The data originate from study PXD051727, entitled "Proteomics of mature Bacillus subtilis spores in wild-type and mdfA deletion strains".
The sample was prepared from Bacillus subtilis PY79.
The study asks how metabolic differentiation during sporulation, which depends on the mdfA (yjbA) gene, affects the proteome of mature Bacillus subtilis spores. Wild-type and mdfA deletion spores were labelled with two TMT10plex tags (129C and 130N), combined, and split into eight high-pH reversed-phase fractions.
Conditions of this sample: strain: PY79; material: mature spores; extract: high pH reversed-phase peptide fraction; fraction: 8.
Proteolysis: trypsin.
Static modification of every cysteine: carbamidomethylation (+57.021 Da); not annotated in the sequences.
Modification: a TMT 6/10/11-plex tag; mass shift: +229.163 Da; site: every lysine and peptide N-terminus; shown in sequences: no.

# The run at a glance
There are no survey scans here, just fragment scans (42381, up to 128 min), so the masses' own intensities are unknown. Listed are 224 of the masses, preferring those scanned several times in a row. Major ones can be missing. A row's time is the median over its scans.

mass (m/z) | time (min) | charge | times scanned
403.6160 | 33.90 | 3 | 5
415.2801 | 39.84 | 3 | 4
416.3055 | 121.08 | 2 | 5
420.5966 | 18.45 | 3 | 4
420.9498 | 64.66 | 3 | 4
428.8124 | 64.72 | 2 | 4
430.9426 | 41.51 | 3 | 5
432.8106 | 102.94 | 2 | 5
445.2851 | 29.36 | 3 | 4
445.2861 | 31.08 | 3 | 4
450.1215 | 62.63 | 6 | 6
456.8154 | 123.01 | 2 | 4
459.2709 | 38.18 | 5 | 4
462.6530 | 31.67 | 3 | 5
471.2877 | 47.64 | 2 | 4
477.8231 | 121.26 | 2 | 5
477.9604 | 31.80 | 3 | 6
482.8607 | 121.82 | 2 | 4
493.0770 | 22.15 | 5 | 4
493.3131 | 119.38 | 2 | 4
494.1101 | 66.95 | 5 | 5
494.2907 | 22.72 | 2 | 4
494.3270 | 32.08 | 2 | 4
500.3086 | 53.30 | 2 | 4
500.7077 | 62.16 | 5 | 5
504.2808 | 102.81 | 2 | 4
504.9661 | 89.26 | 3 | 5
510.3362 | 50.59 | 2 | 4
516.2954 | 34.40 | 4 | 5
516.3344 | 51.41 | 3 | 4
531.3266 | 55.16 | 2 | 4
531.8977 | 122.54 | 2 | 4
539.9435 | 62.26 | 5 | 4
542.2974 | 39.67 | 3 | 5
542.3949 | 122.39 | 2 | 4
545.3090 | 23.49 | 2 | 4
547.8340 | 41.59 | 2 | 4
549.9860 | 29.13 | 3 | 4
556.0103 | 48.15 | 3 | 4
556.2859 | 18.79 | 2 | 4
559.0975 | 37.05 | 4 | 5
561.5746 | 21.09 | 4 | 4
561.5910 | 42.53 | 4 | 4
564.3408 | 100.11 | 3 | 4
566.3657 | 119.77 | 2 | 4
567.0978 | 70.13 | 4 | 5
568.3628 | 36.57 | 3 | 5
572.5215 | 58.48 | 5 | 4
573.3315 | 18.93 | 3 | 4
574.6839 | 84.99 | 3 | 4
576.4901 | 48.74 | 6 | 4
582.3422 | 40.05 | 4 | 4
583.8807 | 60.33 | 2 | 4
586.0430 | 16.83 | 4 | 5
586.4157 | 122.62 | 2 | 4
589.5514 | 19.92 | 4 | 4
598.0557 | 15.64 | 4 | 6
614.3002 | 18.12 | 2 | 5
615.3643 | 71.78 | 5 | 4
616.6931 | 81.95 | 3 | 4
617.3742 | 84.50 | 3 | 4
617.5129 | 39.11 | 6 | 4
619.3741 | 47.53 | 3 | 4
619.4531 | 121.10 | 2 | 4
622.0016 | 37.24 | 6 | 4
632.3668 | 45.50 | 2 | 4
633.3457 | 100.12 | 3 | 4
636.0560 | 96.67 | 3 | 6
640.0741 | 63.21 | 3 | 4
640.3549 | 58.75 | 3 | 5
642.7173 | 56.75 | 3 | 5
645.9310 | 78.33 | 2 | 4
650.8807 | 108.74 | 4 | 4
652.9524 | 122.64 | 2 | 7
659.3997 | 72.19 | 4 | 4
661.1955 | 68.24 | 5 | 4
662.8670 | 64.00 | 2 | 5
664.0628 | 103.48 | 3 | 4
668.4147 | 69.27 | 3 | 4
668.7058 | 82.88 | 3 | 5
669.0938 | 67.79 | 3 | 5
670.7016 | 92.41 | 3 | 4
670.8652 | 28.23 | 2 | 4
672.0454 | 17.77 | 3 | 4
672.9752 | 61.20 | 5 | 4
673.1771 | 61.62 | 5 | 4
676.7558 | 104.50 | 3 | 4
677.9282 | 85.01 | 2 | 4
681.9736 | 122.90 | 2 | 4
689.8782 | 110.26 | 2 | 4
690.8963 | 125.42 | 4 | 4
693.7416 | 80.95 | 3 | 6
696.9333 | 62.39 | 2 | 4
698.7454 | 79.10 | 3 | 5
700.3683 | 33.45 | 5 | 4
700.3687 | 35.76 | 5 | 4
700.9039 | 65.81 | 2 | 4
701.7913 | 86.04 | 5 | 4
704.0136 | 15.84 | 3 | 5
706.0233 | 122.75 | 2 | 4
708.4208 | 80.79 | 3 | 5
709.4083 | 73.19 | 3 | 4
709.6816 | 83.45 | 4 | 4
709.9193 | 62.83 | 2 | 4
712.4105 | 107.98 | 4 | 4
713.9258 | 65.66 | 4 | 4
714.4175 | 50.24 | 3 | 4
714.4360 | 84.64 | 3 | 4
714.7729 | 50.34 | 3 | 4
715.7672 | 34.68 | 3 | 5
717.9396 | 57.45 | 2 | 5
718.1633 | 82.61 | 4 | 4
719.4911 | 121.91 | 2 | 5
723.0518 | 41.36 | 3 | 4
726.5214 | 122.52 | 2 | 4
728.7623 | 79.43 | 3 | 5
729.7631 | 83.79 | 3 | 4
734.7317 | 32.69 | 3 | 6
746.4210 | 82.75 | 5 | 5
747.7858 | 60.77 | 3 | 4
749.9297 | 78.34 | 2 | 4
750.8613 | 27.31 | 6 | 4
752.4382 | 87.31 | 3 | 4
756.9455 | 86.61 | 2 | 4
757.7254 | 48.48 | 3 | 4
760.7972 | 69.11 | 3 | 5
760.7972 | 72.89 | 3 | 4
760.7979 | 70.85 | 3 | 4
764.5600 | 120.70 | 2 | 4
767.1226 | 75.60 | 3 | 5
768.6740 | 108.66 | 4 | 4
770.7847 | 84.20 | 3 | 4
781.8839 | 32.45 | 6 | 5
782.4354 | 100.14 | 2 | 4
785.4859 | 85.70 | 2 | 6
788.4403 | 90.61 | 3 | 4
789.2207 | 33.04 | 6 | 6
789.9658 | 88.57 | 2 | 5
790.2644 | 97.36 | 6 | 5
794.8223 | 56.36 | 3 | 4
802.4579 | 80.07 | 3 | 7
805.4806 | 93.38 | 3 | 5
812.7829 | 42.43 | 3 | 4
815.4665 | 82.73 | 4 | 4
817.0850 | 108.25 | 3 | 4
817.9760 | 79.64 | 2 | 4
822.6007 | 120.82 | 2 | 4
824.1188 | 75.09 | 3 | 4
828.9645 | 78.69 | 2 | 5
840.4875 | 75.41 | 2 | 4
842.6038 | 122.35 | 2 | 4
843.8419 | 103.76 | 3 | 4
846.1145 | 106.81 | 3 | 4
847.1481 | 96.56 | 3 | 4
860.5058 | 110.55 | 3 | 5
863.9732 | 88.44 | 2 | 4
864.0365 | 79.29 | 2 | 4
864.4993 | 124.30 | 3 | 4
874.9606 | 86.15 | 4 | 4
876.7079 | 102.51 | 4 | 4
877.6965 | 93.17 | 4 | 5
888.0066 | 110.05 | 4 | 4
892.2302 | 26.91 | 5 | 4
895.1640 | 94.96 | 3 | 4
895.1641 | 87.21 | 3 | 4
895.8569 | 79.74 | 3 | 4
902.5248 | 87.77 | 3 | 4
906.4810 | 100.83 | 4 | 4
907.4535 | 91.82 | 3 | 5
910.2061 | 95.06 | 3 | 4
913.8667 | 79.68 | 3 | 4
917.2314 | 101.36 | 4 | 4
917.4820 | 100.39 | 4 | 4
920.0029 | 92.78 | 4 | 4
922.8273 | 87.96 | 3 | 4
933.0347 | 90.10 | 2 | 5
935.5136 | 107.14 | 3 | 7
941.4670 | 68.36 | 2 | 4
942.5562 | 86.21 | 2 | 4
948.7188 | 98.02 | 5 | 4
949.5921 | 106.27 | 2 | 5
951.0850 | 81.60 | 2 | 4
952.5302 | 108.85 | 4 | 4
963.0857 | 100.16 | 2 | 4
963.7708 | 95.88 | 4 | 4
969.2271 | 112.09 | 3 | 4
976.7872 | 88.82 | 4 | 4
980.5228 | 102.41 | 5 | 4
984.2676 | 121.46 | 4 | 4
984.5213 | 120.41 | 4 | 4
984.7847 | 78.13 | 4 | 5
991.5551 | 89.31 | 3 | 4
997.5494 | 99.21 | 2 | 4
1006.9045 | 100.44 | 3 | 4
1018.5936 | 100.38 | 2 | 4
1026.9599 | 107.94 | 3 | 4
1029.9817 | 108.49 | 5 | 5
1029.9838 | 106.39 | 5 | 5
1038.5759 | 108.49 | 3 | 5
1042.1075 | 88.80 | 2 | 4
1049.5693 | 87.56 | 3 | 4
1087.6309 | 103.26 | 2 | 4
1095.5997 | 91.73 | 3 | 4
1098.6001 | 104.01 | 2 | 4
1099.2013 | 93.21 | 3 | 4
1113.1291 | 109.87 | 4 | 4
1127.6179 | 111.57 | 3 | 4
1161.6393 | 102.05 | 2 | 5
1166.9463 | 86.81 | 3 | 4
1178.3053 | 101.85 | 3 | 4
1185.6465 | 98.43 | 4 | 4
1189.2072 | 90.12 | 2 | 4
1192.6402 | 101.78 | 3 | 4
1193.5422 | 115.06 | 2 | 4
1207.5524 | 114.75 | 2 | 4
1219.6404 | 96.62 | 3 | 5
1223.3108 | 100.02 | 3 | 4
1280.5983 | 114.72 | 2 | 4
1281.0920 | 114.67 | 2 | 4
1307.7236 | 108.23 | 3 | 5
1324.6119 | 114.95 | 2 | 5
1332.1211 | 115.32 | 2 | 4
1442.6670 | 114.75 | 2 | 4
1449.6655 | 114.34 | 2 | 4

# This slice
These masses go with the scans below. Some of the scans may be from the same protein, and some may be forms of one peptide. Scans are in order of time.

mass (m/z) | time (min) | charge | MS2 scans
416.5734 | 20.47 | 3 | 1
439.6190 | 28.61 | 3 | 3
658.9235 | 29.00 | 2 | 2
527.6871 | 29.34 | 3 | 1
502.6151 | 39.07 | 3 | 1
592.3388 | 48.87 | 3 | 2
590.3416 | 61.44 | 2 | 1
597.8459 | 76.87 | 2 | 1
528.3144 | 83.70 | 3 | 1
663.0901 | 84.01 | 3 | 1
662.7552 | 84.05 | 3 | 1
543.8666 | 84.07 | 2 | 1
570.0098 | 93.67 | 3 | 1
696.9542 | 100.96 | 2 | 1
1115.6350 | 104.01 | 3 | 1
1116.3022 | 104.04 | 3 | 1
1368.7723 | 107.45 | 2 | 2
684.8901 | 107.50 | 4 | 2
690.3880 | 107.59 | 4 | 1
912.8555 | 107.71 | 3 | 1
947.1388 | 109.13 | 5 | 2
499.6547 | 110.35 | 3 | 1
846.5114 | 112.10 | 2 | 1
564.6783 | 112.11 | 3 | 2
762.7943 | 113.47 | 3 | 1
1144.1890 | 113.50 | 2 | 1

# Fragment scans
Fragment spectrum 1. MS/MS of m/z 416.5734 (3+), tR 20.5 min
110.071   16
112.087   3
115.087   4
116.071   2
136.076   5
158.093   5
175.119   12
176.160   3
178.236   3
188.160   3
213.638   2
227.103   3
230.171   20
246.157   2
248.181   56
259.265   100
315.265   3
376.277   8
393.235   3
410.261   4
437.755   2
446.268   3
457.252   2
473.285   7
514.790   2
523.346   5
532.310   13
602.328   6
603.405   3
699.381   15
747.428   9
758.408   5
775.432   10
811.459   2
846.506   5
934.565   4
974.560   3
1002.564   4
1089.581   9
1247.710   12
Rank 1: YRPEVQAR
Match probability: 99%
From: scyllo-inositol 2-dehydrogenase (NADP(+)) IolW (iolW, O32223)
Marked peaks:
175.119 → y1
246.157 → y2
473.285 → y4
602.328 → y5
699.381 → y6
393.235 → b1
775.432 → b4
437.755 → b5^2
1002.564 → b6
158.093 → y1-NH3
532.310 → b2-NH3
758.408 → b4-NH3
974.560 → a6
1247.710 → parent
112.087 → imm. R-NH3
136.076 → imm. Y
230.171 → intact tag

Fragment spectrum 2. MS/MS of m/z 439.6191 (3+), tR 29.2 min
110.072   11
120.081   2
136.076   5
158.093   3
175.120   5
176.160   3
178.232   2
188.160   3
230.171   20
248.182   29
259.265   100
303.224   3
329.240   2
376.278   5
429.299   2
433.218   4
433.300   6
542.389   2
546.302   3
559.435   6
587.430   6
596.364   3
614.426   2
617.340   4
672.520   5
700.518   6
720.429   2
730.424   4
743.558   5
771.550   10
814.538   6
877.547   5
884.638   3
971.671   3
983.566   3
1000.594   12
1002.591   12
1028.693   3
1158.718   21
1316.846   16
Rank 1: KLAISGGGR
Match probability: 99%
From: Uncharacterized protein YtfP (ytfP, Q795R8)
Marked peaks:
175.120 → y1
433.218 → y5
546.302 → y6
617.340 → y7
730.424 → y8
587.430 → b1
700.518 → b2
771.550 → b3
884.638 → b4
971.671 → b5
1028.693 → b6
158.093 → y1-NH3
559.435 → a1
672.520 → a2
743.558 → a3
1316.846 → parent
230.171 → intact tag

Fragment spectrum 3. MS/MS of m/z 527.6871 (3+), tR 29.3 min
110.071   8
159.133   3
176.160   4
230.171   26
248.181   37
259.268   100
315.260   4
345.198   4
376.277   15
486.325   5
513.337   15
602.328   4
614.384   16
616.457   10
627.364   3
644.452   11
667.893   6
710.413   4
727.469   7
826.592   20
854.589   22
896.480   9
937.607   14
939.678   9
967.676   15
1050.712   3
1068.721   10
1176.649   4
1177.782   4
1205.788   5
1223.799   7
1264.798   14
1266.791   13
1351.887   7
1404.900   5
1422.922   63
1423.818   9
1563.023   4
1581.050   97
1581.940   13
Rank 1: GKPIITHK
Match probability: 99%
From: Uncharacterized protein YtfP (ytfP, Q795R8)
Marked peaks:
376.277 → y1
513.337 → y2
614.384 → y3
727.469 → y4
937.607 → y6
644.452 → b2
854.589 → b4
967.676 → b5
1068.721 → b6
1205.788 → b7
1050.712 → b6-H2O
616.457 → a2
826.592 → a4
939.678 → a5
1177.782 → a7
1581.050 → parent
110.071 → imm. H
230.171 → intact tag

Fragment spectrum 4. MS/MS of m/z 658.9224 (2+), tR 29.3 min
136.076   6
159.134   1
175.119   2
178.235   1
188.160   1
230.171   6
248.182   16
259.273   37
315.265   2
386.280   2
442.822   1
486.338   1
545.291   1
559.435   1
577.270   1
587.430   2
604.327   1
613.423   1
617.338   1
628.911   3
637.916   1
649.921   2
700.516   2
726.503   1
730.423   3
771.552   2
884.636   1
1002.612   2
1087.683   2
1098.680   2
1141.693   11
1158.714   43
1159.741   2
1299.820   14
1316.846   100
The same neutral mass as scan 2, in a different charge state and at about the same time. The peaks in common include scan 2's b1, b2, b3, b4, y1, y7 and y8.
Rank 1: KLAISGGGR
Match probability: 90%
From: Uncharacterized protein YtfP (ytfP, Q795R8)
Marked peaks:
175.119 → y1
617.338 → y7
730.423 → y8
587.430 → b1
700.516 → b2
771.552 → b3
884.636 → b4
442.822 → b4^2
486.338 → b5^2
559.435 → a1
649.921 → parent-H2O^2
1316.846 → parent
230.171 → intact tag

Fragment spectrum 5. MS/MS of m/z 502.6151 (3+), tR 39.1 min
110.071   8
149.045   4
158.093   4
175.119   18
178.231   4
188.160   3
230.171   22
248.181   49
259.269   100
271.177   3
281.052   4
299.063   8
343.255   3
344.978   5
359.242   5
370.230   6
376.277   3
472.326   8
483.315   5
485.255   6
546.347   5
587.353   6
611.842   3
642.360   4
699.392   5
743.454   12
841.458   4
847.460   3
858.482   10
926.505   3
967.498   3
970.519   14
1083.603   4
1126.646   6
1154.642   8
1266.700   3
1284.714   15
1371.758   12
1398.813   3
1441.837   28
Rank 1: GM[Oxidation]LTDRDIALR
Match probability: 99%
From: CBS domain-containing protein YhcV (yhcV, P54606)
Marked peaks:
175.119 → y1
359.242 → y3
472.326 → y4
587.353 → y5
743.454 → y6
858.482 → y7
158.093 → y1-NH3
271.177 → y2-NH3
841.458 → y7-NH3
370.230 → b2-CH4SO
483.315 → b3-CH4SO
699.392 → b5-CH4SO
970.519 → b7-CH4SO
1083.603 → b8-CH4SO
1154.642 → b9-CH4SO
230.171 → intact tag

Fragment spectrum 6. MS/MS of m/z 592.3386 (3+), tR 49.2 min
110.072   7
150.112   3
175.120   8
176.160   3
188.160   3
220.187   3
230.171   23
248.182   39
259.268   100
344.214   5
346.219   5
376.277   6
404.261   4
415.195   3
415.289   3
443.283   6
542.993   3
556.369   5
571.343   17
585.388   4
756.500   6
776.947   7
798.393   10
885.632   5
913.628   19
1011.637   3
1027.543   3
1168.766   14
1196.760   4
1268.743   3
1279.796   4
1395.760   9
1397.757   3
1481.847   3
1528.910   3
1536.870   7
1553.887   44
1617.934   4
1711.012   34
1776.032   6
Rank 1: NVLKPWM[Oxidation]QER
Match probability: 90%
From: Uncharacterized protein YtfP (ytfP, Q795R8)
Marked peaks:
175.120 → y1
344.214 → b1
443.283 → b2
556.369 → b3
913.628 → b4
1196.760 → b6
415.195 → y3-NH3
798.393 → y6-CH4SO
1268.743 → y8-CH4SO
1279.796 → b7-CH4SO
415.289 → a2
885.632 → a4
1168.766 → a6
230.171 → intact tag

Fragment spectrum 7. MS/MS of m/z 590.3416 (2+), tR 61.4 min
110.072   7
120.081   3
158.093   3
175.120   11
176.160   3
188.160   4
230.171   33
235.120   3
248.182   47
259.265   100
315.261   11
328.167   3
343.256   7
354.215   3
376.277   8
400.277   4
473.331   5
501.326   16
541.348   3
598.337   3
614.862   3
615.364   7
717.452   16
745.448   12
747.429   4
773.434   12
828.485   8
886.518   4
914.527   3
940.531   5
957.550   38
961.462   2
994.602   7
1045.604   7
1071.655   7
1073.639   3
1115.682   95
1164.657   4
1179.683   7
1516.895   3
Rank 1: IGTPFM[Oxidation]LR
Match probability: 90%
From: Uncharacterized protein YugN (yugN, O05246)
Marked peaks:
175.120 → y1
343.256 → b1
400.277 → b2
501.326 → b3
745.448 → b5
158.093 → y1-NH3
615.364 → y5-CH4SO
773.434 → y7-CH4SO
828.485 → b6-CH4SO
315.261 → a1
473.331 → a3
717.452 → a5
1179.683 → parent
120.081 → imm. F
230.171 → intact tag

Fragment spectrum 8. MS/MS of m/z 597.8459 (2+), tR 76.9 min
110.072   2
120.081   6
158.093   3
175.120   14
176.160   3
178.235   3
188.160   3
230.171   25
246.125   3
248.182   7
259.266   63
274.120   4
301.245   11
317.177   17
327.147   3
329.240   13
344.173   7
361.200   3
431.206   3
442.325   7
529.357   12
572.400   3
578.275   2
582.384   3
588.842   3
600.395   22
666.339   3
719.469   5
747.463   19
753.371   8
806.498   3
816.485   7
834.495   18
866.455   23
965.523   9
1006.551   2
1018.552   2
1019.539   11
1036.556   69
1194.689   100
Rank 1: VLSAFSWR
Match probability: 99%
From: Prephenate dehydratase (pheA, P21203)
Marked peaks:
175.120 → y1
361.200 → y2
666.339 → y5
753.371 → y6
866.455 → y7
329.240 → b1
442.325 → b2
529.357 → b3
600.395 → b4
747.463 → b5
834.495 → b6
158.093 → y1-NH3
344.173 → y2-NH3
431.206 → y3-NH3
578.275 → y4-NH3
582.384 → b4-H2O
816.485 → b6-H2O
301.245 → a1
572.400 → a4
719.469 → a5
806.498 → a6
588.842 → parent-H2O^2
1194.689 → parent
120.081 → imm. F
230.171 → intact tag

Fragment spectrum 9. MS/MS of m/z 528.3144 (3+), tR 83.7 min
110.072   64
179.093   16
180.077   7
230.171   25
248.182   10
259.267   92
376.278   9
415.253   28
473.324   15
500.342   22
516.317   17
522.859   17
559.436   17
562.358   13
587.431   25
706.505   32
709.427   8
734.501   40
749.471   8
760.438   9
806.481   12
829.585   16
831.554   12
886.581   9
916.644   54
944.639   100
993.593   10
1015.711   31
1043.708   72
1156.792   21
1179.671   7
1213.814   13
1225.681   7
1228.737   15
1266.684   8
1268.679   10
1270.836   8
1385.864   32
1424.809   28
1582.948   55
Rank 1: FRPFPFWK
Match probability: 90%
From: NAD kinase 1 (ppnKA, O31612)
Marked peaks:
376.278 → y1
562.358 → y2
709.427 → y3
806.481 → y4
516.317 → b2-NH3
760.438 → b4-NH3
230.171 → intact tag

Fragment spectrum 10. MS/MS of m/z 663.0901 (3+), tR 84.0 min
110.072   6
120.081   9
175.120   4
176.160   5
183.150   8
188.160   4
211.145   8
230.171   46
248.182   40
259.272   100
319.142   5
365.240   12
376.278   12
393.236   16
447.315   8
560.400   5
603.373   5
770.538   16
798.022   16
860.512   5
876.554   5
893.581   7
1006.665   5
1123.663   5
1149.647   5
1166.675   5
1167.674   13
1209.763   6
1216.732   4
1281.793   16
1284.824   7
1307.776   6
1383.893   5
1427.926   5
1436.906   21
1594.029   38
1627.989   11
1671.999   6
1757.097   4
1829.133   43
Rank 1: YPLVSALSRPLIAK picked at isotope +1
Match probability: 99%
From: Argininosuccinate synthase (argG, O34347)
Marked peaks:
376.278 → y1
447.315 → y2
560.400 → y3
770.538 → y5
1284.824 → y10
1383.893 → y11
1594.029 → y13
393.236 → b1
603.373 → b3
860.512 → b6
1216.732 → b9
365.240 → a1
230.171 → intact tag

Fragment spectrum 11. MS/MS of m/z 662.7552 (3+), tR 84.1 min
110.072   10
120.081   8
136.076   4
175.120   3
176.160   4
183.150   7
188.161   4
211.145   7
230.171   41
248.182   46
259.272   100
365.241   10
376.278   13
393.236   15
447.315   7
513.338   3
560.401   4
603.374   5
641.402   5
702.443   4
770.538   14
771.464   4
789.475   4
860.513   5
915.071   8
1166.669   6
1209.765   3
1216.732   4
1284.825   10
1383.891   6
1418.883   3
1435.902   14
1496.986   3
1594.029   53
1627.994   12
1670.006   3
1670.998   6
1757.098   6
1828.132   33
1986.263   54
Rank 1: YPLVSALSRPLIAK
Match probability: 99%
From: Argininosuccinate synthase (argG, O34347)
Marked peaks:
376.278 → y1
447.315 → y2
560.401 → y3
770.538 → y5
1284.825 → y10
1383.891 → y11
1496.986 → y12
1594.029 → y13
393.236 → b1
603.374 → b3
702.443 → b4
789.475 → b5
860.513 → b6
1216.732 → b9
771.464 → b5-H2O
365.241 → a1
1986.263 → parent
136.076 → imm. Y
230.171 → intact tag

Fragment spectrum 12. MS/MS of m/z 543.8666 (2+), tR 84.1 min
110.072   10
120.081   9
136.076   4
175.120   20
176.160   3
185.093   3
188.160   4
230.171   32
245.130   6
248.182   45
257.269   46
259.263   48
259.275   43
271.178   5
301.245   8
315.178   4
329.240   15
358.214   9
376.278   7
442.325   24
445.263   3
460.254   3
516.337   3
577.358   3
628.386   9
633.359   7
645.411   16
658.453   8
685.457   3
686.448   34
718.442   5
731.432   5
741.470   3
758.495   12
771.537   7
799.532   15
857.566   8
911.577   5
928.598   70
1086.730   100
Rank 1: VLPFIIR
Match probability: 80%
Next best: VLPFLIR (prob. 15%)
Mass alone cannot separate the I and L versions.
From: Nucleoside permease NupC (nupC, P39141) (or a close relative)
Marked peaks (top candidate):
175.120 → y1
645.411 → y5
758.495 → y6
329.240 → b1
442.325 → b2
686.448 → b4
799.532 → b5
271.178 → y2-NH3
628.386 → y5-NH3
741.470 → y6-NH3
301.245 → a1
658.453 → a4
771.537 → a5
1086.730 → parent
358.214 → LPF internal
120.081 → imm. F
230.171 → intact tag

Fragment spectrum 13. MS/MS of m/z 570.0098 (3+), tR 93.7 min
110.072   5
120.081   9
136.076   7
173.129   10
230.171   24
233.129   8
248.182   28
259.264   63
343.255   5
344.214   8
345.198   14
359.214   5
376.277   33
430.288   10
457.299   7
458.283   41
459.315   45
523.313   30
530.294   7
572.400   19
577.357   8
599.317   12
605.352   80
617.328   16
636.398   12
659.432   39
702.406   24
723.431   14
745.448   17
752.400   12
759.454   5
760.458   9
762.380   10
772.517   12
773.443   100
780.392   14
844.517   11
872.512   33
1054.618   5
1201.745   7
Rank 1: DIFPAVLSLM[Oxidation]K
Match probability: 99%
From: (R,R)-butanediol dehydrogenase (bdhA, O34788)
Marked peaks:
376.277 → y1
523.313 → y2
636.398 → y3
723.431 → y4
345.198 → b1
458.283 → b2
605.352 → b3
702.406 → b4
773.443 → b5
872.512 → b6
459.315 → y2-CH4SO
572.400 → y3-CH4SO
659.432 → y4-CH4SO
772.517 → y5-CH4SO
1054.618 → b8-H2O
430.288 → a2
577.357 → a3
745.448 → a5
844.517 → a6
120.081 → imm. F
230.171 → intact tag

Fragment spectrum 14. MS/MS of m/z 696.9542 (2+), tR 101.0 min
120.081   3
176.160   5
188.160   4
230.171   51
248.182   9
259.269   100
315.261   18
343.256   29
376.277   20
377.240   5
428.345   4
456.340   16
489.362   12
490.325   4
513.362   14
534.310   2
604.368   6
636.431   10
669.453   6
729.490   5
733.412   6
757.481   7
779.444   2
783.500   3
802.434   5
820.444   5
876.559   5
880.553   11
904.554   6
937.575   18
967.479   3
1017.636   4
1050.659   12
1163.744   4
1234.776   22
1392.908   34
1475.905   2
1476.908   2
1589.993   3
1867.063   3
Rank 1: LLGPFFLK
Match probability: 99%
From: Type II restriction enzyme BsuMI component YdiS (ydiS, O34885)
Marked peaks:
376.277 → y1
489.362 → y2
636.431 → y3
783.500 → y4
880.553 → y5
937.575 → y6
1050.659 → y7
343.256 → b1
456.340 → b2
513.362 → b3
757.481 → b5
904.554 → b6
1017.636 → b7
315.261 → a1
428.345 → a2
729.490 → a5
876.559 → a6
1392.908 → parent
120.081 → imm. F
230.171 → intact tag
Likely interfering peptide: FLNESM[Oxidation]VQLGDKLTGWLK (4+), giving b2 490.325, b3 604.368, b4 733.412, b5 820.444, b6 967.479, y9 1475.905

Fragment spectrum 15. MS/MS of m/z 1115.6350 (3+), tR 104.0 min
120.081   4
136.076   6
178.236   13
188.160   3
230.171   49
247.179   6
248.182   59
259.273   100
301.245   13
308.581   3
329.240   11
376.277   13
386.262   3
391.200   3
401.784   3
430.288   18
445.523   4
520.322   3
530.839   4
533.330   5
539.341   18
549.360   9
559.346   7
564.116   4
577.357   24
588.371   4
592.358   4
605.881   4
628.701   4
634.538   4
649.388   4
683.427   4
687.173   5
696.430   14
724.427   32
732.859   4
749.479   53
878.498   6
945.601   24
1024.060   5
Rank 1: VTFFPGYTYGQFIGAYKPVPIYK picked at isotope +1
Match probability: 90%
From: Type II restriction enzyme BsuMI component YdiS (ydiS, O34885)
Marked peaks:
376.277 → y1
539.341 → y2
749.479 → y4
945.601 → y6
329.240 → b1
430.288 → b2
577.357 → b3
724.427 → b4
878.498 → b6
559.346 → b3-H2O
301.245 → a1
549.360 → a3
696.430 → a4
649.388 → GAYK internal
120.081 → imm. F
136.076 → imm. Y
230.171 → intact tag

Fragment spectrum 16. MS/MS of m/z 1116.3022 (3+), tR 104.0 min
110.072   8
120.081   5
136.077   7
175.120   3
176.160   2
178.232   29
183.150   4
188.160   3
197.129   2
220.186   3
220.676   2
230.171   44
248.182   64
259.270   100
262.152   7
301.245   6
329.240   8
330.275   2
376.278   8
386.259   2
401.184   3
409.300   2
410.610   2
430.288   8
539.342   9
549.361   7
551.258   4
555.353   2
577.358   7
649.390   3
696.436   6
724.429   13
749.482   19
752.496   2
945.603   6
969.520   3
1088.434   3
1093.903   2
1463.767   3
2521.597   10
Rank 1: VTFFPGYTYGQFIGAYKPVPIYK picked at isotope +3
Match probability: 90%
From: Type II restriction enzyme BsuMI component YdiS (ydiS, O34885)
Marked peaks:
376.278 → y1
539.342 → y2
749.482 → y4
945.603 → y6
329.240 → b1
430.288 → b2
577.358 → b3
724.429 → b4
301.245 → a1
549.361 → a3
696.436 → a4
649.390 → GAYK internal
120.081 → imm. F
136.077 → imm. Y
230.171 → intact tag

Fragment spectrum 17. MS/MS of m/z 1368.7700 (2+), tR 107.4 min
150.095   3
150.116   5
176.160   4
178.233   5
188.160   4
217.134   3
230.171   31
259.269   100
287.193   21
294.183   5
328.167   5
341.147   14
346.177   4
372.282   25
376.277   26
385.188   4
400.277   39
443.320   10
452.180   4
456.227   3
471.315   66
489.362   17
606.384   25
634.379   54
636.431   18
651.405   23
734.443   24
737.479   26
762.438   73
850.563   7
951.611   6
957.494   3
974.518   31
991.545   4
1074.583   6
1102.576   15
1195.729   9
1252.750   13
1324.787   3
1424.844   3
Rank 1: GIAYQPDQPLTAGPFTITFLK
Match probability: 99%
From: Probable metallo-hydrolase YhfI (yhfI, O07607)
Marked peaks:
376.277 → y1
489.362 → y2
636.431 → y3
737.479 → y4
850.563 → y5
951.611 → y6
1195.729 → y8
1252.750 → y9
1424.844 → y11
287.193 → b1
400.277 → b2
471.315 → b3
634.379 → b4
762.438 → b5
974.518 → b7
1102.576 → b8
957.494 → b7-NH3
372.282 → a2
443.320 → a3
606.384 → a4
734.443 → a5
1074.583 → a8
328.167 → PFT-H2O internal
341.147 → QPD internal
346.177 → PFT internal
230.171 → intact tag

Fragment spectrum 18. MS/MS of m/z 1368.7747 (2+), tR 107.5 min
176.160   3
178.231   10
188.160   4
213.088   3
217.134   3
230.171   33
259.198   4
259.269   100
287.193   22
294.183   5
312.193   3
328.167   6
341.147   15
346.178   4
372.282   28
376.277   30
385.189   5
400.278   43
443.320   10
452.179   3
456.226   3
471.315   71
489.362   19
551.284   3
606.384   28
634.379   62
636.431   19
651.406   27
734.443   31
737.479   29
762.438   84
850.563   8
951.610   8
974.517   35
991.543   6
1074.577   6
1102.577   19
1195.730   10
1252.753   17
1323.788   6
Same precursor as scan 17 and at about the same time. The peaks in common include scan 17's y1, y2, y3, y4, y5, y6, y8 and y9.
Rank 1: GIAYQPDQPLTAGPFTITFLK
Match probability: 99%
From: Probable metallo-hydrolase YhfI (yhfI, O07607)
Marked peaks:
376.277 → y1
489.362 → y2
636.431 → y3
737.479 → y4
850.563 → y5
951.610 → y6
1195.730 → y8
1252.753 → y9
1323.788 → y10
287.193 → b1
400.278 → b2
471.315 → b3
634.379 → b4
762.438 → b5
974.517 → b7
1102.577 → b8
259.198 → a1
372.282 → a2
443.320 → a3
606.384 → a4
734.443 → a5
1074.577 → a8
213.088 → PD internal
294.183 → PLT-H2O internal
312.193 → PLT internal
328.167 → PFT-H2O internal
341.147 → QPD internal
346.178 → PFT internal
551.284 → PDQPL internal
230.171 → intact tag

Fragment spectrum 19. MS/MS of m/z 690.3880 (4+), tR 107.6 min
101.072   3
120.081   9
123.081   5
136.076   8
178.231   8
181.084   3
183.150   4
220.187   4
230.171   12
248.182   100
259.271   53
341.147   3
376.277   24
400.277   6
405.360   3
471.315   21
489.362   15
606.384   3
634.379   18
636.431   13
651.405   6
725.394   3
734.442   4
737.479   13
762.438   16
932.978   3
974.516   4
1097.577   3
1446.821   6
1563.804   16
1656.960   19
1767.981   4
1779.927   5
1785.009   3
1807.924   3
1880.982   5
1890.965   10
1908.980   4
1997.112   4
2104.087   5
Rank 1: no reliable match

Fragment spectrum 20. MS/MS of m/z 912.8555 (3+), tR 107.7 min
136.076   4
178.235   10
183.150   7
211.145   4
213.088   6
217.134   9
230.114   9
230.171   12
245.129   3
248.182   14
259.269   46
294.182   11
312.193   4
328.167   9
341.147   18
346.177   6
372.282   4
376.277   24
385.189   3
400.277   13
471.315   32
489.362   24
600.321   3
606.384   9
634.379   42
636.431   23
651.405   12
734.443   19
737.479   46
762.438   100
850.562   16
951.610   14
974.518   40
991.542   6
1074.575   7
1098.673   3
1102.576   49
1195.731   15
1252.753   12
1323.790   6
Same neutral mass as scan 18, at another charge and at about the same time. The peaks in common include scan 18's y2, y3, y4, y5, y6, y8, y9 and y10.
Rank 1: GIAYQPDQPLTAGPFTITFLK
Match probability: 90%
From: Probable metallo-hydrolase YhfI (yhfI, O07607)
Marked peaks:
376.277 → y1
489.362 → y2
636.431 → y3
737.479 → y4
850.562 → y5
951.610 → y6
1098.673 → y7
1195.731 → y8
1252.753 → y9
1323.790 → y10
400.277 → b2
471.315 → b3
634.379 → b4
762.438 → b5
974.518 → b7
1102.576 → b8
372.282 → a2
606.384 → a4
734.443 → a5
1074.575 → a8
183.150 → PL-CO internal
211.145 → PL internal
213.088 → PD internal
217.134 → PF-CO internal
230.114 → TAG internal
245.129 → PF internal
294.182 → PLT-H2O internal
312.193 → PLT internal
328.167 → PFT-H2O internal
341.147 → QPD internal
346.177 → PFT internal
136.076 → imm. Y
230.171 → intact tag

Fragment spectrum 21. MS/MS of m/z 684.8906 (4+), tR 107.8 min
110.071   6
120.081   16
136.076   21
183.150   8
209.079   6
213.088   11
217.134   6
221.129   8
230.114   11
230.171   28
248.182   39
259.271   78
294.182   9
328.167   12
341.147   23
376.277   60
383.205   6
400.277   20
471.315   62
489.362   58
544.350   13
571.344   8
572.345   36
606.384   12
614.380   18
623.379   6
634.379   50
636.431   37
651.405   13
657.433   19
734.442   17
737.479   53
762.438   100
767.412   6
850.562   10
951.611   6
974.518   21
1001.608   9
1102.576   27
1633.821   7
The same neutral mass as scan 18, in a different charge state and at about the same time. Recurring here: scan 18's b7, b8, y1, y2, y3, y4, y5 and y6.
Rank 1: GIAYQPDQPLTAGPFTITFLK
Match probability: 99%
From: Probable metallo-hydrolase YhfI (yhfI, O07607)
Marked peaks:
376.277 → y1
489.362 → y2
636.431 → y3
737.479 → y4
850.562 → y5
951.611 → y6
400.277 → b2
471.315 → b3
634.379 → b4
762.438 → b5
974.518 → b7
1102.576 → b8
606.384 → a4
734.442 → a5
213.088 → PD internal
230.114 → TAG internal
341.147 → QPD internal
120.081 → imm. F
136.076 → imm. Y
230.171 → intact tag

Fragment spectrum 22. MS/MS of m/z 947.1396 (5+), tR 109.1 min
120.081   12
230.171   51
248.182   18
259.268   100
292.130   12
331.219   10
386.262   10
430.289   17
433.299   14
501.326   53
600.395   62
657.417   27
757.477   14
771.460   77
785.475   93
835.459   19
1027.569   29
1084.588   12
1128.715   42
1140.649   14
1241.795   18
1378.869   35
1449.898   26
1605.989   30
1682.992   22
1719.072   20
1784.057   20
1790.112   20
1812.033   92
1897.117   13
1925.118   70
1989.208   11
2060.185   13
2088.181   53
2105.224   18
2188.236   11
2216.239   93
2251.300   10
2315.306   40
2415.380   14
Rank 1: unknown

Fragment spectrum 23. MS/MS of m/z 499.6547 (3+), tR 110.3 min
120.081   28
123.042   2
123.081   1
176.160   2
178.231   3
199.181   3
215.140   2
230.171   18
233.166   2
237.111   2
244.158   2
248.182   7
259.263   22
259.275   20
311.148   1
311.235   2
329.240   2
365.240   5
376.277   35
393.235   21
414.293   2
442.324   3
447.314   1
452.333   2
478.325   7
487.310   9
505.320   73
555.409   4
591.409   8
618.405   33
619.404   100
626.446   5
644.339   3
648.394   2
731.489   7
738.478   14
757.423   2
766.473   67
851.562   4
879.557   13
Rank 1: YLLFLLEK
Match probability: 99%
From: Uncharacterized protein YtfP (ytfP, Q795R8)
Marked peaks:
376.277 → y1
505.320 → y2
618.405 → y3
731.489 → y4
393.235 → b1
619.404 → b3
766.473 → b4
879.557 → b5
487.310 → y2-H2O
244.158 → y2-H2O^2
365.240 → a1
478.325 → a2
591.409 → a3
738.478 → a4
851.562 → a5
120.081 → imm. F
230.171 → intact tag

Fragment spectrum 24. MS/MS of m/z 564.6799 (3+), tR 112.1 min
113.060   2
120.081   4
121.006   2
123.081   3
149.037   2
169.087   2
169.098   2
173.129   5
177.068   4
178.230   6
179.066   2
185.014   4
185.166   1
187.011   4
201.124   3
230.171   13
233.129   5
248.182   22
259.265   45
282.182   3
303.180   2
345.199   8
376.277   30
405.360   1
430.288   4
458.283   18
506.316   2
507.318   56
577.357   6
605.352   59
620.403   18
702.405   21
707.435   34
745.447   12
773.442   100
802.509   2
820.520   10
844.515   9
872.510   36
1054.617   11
Against scan 13, the neutral mass is about 15.99 Da lighter. Shared peaks include scan 13's b1, b2, b3, b4, b5, b6 and y1. Shifted by that mass: scan 13's y2 to 507.318, y3 to 620.403, y4 to 707.435.
Rank 1: DIFPAVLSLMK
Match probability: 90%
From: (R,R)-butanediol dehydrogenase (bdhA, O34788)
Marked peaks:
376.277 → y1
507.318 → y2
620.403 → y3
707.435 → y4
820.520 → y5
345.199 → b1
458.283 → b2
605.352 → b3
702.405 → b4
773.442 → b5
872.510 → b6
802.509 → y5-H2O
1054.617 → b8-H2O
430.288 → a2
577.357 → a3
745.447 → a5
844.515 → a6
169.098 → PA internal
173.129 → LS-CO internal
201.124 → LS internal
120.081 → imm. F
230.171 → intact tag

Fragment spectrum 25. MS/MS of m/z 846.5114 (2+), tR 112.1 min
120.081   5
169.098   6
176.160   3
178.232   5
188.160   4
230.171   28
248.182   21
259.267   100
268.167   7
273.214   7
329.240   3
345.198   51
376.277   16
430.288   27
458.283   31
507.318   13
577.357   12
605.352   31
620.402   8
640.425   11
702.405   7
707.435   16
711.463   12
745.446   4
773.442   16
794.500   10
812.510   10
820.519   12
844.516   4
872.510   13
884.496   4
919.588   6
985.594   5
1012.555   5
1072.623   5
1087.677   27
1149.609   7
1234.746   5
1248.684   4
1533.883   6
The same neutral mass as scan 24, at another charge and at about the same time. Shared peaks include that scan's b4, b5, b6, y1, y2, y3, y4 and y5.
Rank 1: DIFPAVLSLMK
Match probability: 99%
From: (R,R)-butanediol dehydrogenase (bdhA, O34788)
Marked peaks:
376.277 → y1
507.318 → y2
620.402 → y3
707.435 → y4
820.519 → y5
919.588 → y6
1087.677 → y8
1234.746 → y9
345.198 → b1
458.283 → b2
605.352 → b3
702.405 → b4
773.442 → b5
872.510 → b6
985.594 → b7
1072.623 → b8
430.288 → a2
577.357 → a3
745.446 → a5
844.516 → a6
169.098 → PA internal
268.167 → PAV internal
120.081 → imm. F
230.171 → intact tag
Likely interfering peptide: VTPLATITNLTSGGFSTEIVHQVLNNPTAR (4+), giving b4 640.425, b5 711.463, b6 812.510, y8 884.496, y9 1012.555, y10 1149.609, y11 1248.684

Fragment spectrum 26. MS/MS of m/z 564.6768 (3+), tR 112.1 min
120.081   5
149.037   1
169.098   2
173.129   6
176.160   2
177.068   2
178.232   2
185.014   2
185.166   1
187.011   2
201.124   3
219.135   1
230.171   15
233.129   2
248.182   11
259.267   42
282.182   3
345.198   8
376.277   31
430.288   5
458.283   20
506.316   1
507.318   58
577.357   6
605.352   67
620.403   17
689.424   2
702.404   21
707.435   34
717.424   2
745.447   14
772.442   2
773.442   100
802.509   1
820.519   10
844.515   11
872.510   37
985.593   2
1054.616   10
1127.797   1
The same neutral mass as scan 25, at another charge and at about the same time. Recurring here: scan 25's b5, b6, b7, y1, y2, y3, y4 and y5.
Rank 1: DIFPAVLSLMK
Match probability: 99%
From: (R,R)-butanediol dehydrogenase (bdhA, O34788)
Marked peaks:
376.277 → y1
507.318 → y2
620.403 → y3
707.435 → y4
820.519 → y5
345.198 → b1
458.283 → b2
605.352 → b3
702.404 → b4
773.442 → b5
872.510 → b6
985.593 → b7
689.424 → y4-H2O
802.509 → y5-H2O
1054.616 → b8-H2O
430.288 → a2
577.357 → a3
745.447 → a5
844.515 → a6
169.098 → PA internal
173.129 → LS-CO internal
201.124 → LS internal
120.081 → imm. F
230.171 → intact tag

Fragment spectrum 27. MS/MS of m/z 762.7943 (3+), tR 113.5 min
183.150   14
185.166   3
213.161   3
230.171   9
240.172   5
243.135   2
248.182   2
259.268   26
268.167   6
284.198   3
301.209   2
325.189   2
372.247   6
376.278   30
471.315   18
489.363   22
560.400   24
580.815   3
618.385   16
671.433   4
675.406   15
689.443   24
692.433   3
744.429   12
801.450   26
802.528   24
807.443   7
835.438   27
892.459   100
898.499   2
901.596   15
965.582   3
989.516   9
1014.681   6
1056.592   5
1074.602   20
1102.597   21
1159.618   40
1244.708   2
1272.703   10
Rank 1: AAVFGCGPIGLLVIEALK
Match probability: 99%
From: (R,R)-butanediol dehydrogenase (bdhA, O34788)
Marked peaks:
376.278 → y1
489.363 → y2
560.400 → y3
689.443 → y4
802.528 → y5
901.596 → y6
1014.681 → y7
301.209 → b1
372.247 → b2
471.315 → b3
618.385 → b4
675.406 → b5
835.438 → b6
892.459 → b7
989.516 → b8
1102.597 → b9
1159.618 → b10
1272.703 → b11
671.433 → y4-H2O
807.443 → a6
1074.602 → a9
1244.708 → a11
185.166 → LV-CO internal
213.161 → LV internal
243.135 → IE internal
268.167 → GPI internal
284.198 → IGL internal
325.189 → GPIG internal
230.171 → intact tag

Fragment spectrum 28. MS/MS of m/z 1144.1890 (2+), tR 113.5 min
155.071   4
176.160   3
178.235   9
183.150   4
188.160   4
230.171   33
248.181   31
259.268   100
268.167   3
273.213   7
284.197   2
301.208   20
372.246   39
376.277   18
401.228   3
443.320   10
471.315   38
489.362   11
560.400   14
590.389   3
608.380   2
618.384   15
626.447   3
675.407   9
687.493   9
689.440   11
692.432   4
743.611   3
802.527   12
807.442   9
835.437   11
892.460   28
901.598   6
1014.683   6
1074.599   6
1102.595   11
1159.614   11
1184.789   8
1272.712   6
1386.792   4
Rank 1: AAVFGCGPIGLLVIEALK picked at isotope +1
Match probability: 99%
From: (R,R)-butanediol dehydrogenase (bdhA, O34788)
Marked peaks:
376.277 → y1
489.362 → y2
560.400 → y3
689.440 → y4
802.527 → y5
901.598 → y6
1014.683 → y7
1184.789 → y9
301.208 → b1
372.246 → b2
471.315 → b3
618.384 → b4
675.407 → b5
835.437 → b6
892.460 → b7
1102.595 → b9
1159.614 → b10
1272.712 → b11
273.213 → a1
443.320 → a3
590.389 → a4
807.442 → a6
1074.599 → a9
268.167 → GPI internal
284.197 → IGL internal
230.171 → intact tag

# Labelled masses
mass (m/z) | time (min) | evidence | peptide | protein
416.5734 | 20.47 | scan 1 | YRPEVQAR | iolW
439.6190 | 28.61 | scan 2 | KLAISGGGR | ytfP
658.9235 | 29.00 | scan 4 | KLAISGGGR | ytfP
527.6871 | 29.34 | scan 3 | GKPIITHK | ytfP
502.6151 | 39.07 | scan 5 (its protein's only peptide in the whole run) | GM[Oxidation]LTDRDIALR | yhcV (rests on one peptide)
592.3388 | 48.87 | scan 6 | NVLKPWM[Oxidation]QER | ytfP
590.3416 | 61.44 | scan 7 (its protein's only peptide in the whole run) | IGTPFM[Oxidation]LR | yugN (rests on one peptide)
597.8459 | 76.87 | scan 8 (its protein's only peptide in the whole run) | VLSAFSWR | pheA (rests on one peptide)
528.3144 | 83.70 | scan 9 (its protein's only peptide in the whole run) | FRPFPFWK | ppnKA (rests on one peptide)
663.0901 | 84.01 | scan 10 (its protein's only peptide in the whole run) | YPLVSALSRPLIAK picked at isotope +1 | argG (rests on one peptide)
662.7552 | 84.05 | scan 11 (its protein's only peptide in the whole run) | YPLVSALSRPLIAK | argG (rests on one peptide)
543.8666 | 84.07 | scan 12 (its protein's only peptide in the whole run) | VLPFIIR (I or L uncertain) | nupC (or a close relative) (rests on one peptide)
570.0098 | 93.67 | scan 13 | DIFPAVLSLM[Oxidation]K | bdhA
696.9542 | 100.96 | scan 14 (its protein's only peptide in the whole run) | LLGPFFLK | ydiS (rests on one peptide)
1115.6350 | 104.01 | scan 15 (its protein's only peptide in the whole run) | VTFFPGYTYGQFIGAYKPVPIYK picked at isotope +1 | ydiS (rests on one peptide)
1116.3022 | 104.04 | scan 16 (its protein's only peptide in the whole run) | VTFFPGYTYGQFIGAYKPVPIYK picked at isotope +3 | ydiS (rests on one peptide)
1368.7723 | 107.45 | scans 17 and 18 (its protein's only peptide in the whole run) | GIAYQPDQPLTAGPFTITFLK | yhfI (rests on one peptide)
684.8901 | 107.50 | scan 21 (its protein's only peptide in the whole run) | GIAYQPDQPLTAGPFTITFLK | yhfI (rests on one peptide)
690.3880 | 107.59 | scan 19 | unassigned | -
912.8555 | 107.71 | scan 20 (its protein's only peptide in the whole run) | GIAYQPDQPLTAGPFTITFLK | yhfI (rests on one peptide)
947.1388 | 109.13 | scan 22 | unassigned | -
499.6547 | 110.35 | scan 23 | YLLFLLEK | ytfP
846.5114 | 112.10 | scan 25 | DIFPAVLSLMK | bdhA
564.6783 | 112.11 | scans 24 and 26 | DIFPAVLSLMK | bdhA
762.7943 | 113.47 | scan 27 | AAVFGCGPIGLLVIEALK | bdhA
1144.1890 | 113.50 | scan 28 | AAVFGCGPIGLLVIEALK picked at isotope +1 | bdhA

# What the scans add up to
- Scans 2, 3, 4, 6 and 23: 4 peptides of Uncharacterized protein YtfP (ytfP, Q795R8). These scans cover residues 41-49, 228-235 and 300-317 of its 420 residues.
- Scans 13, 24, 25, 26, 27 and 28: 2 peptides of (R,R)-butanediol dehydrogenase (bdhA, O34788). These scans cover residues 172-189 and 295-305 of its 346 residues.
- Scans 14, 15 and 16: 2 peptides of Type II restriction enzyme BsuMI component YdiS (ydiS, O34885). These scans cover residues 66-88 and 273-280 of its 343 residues.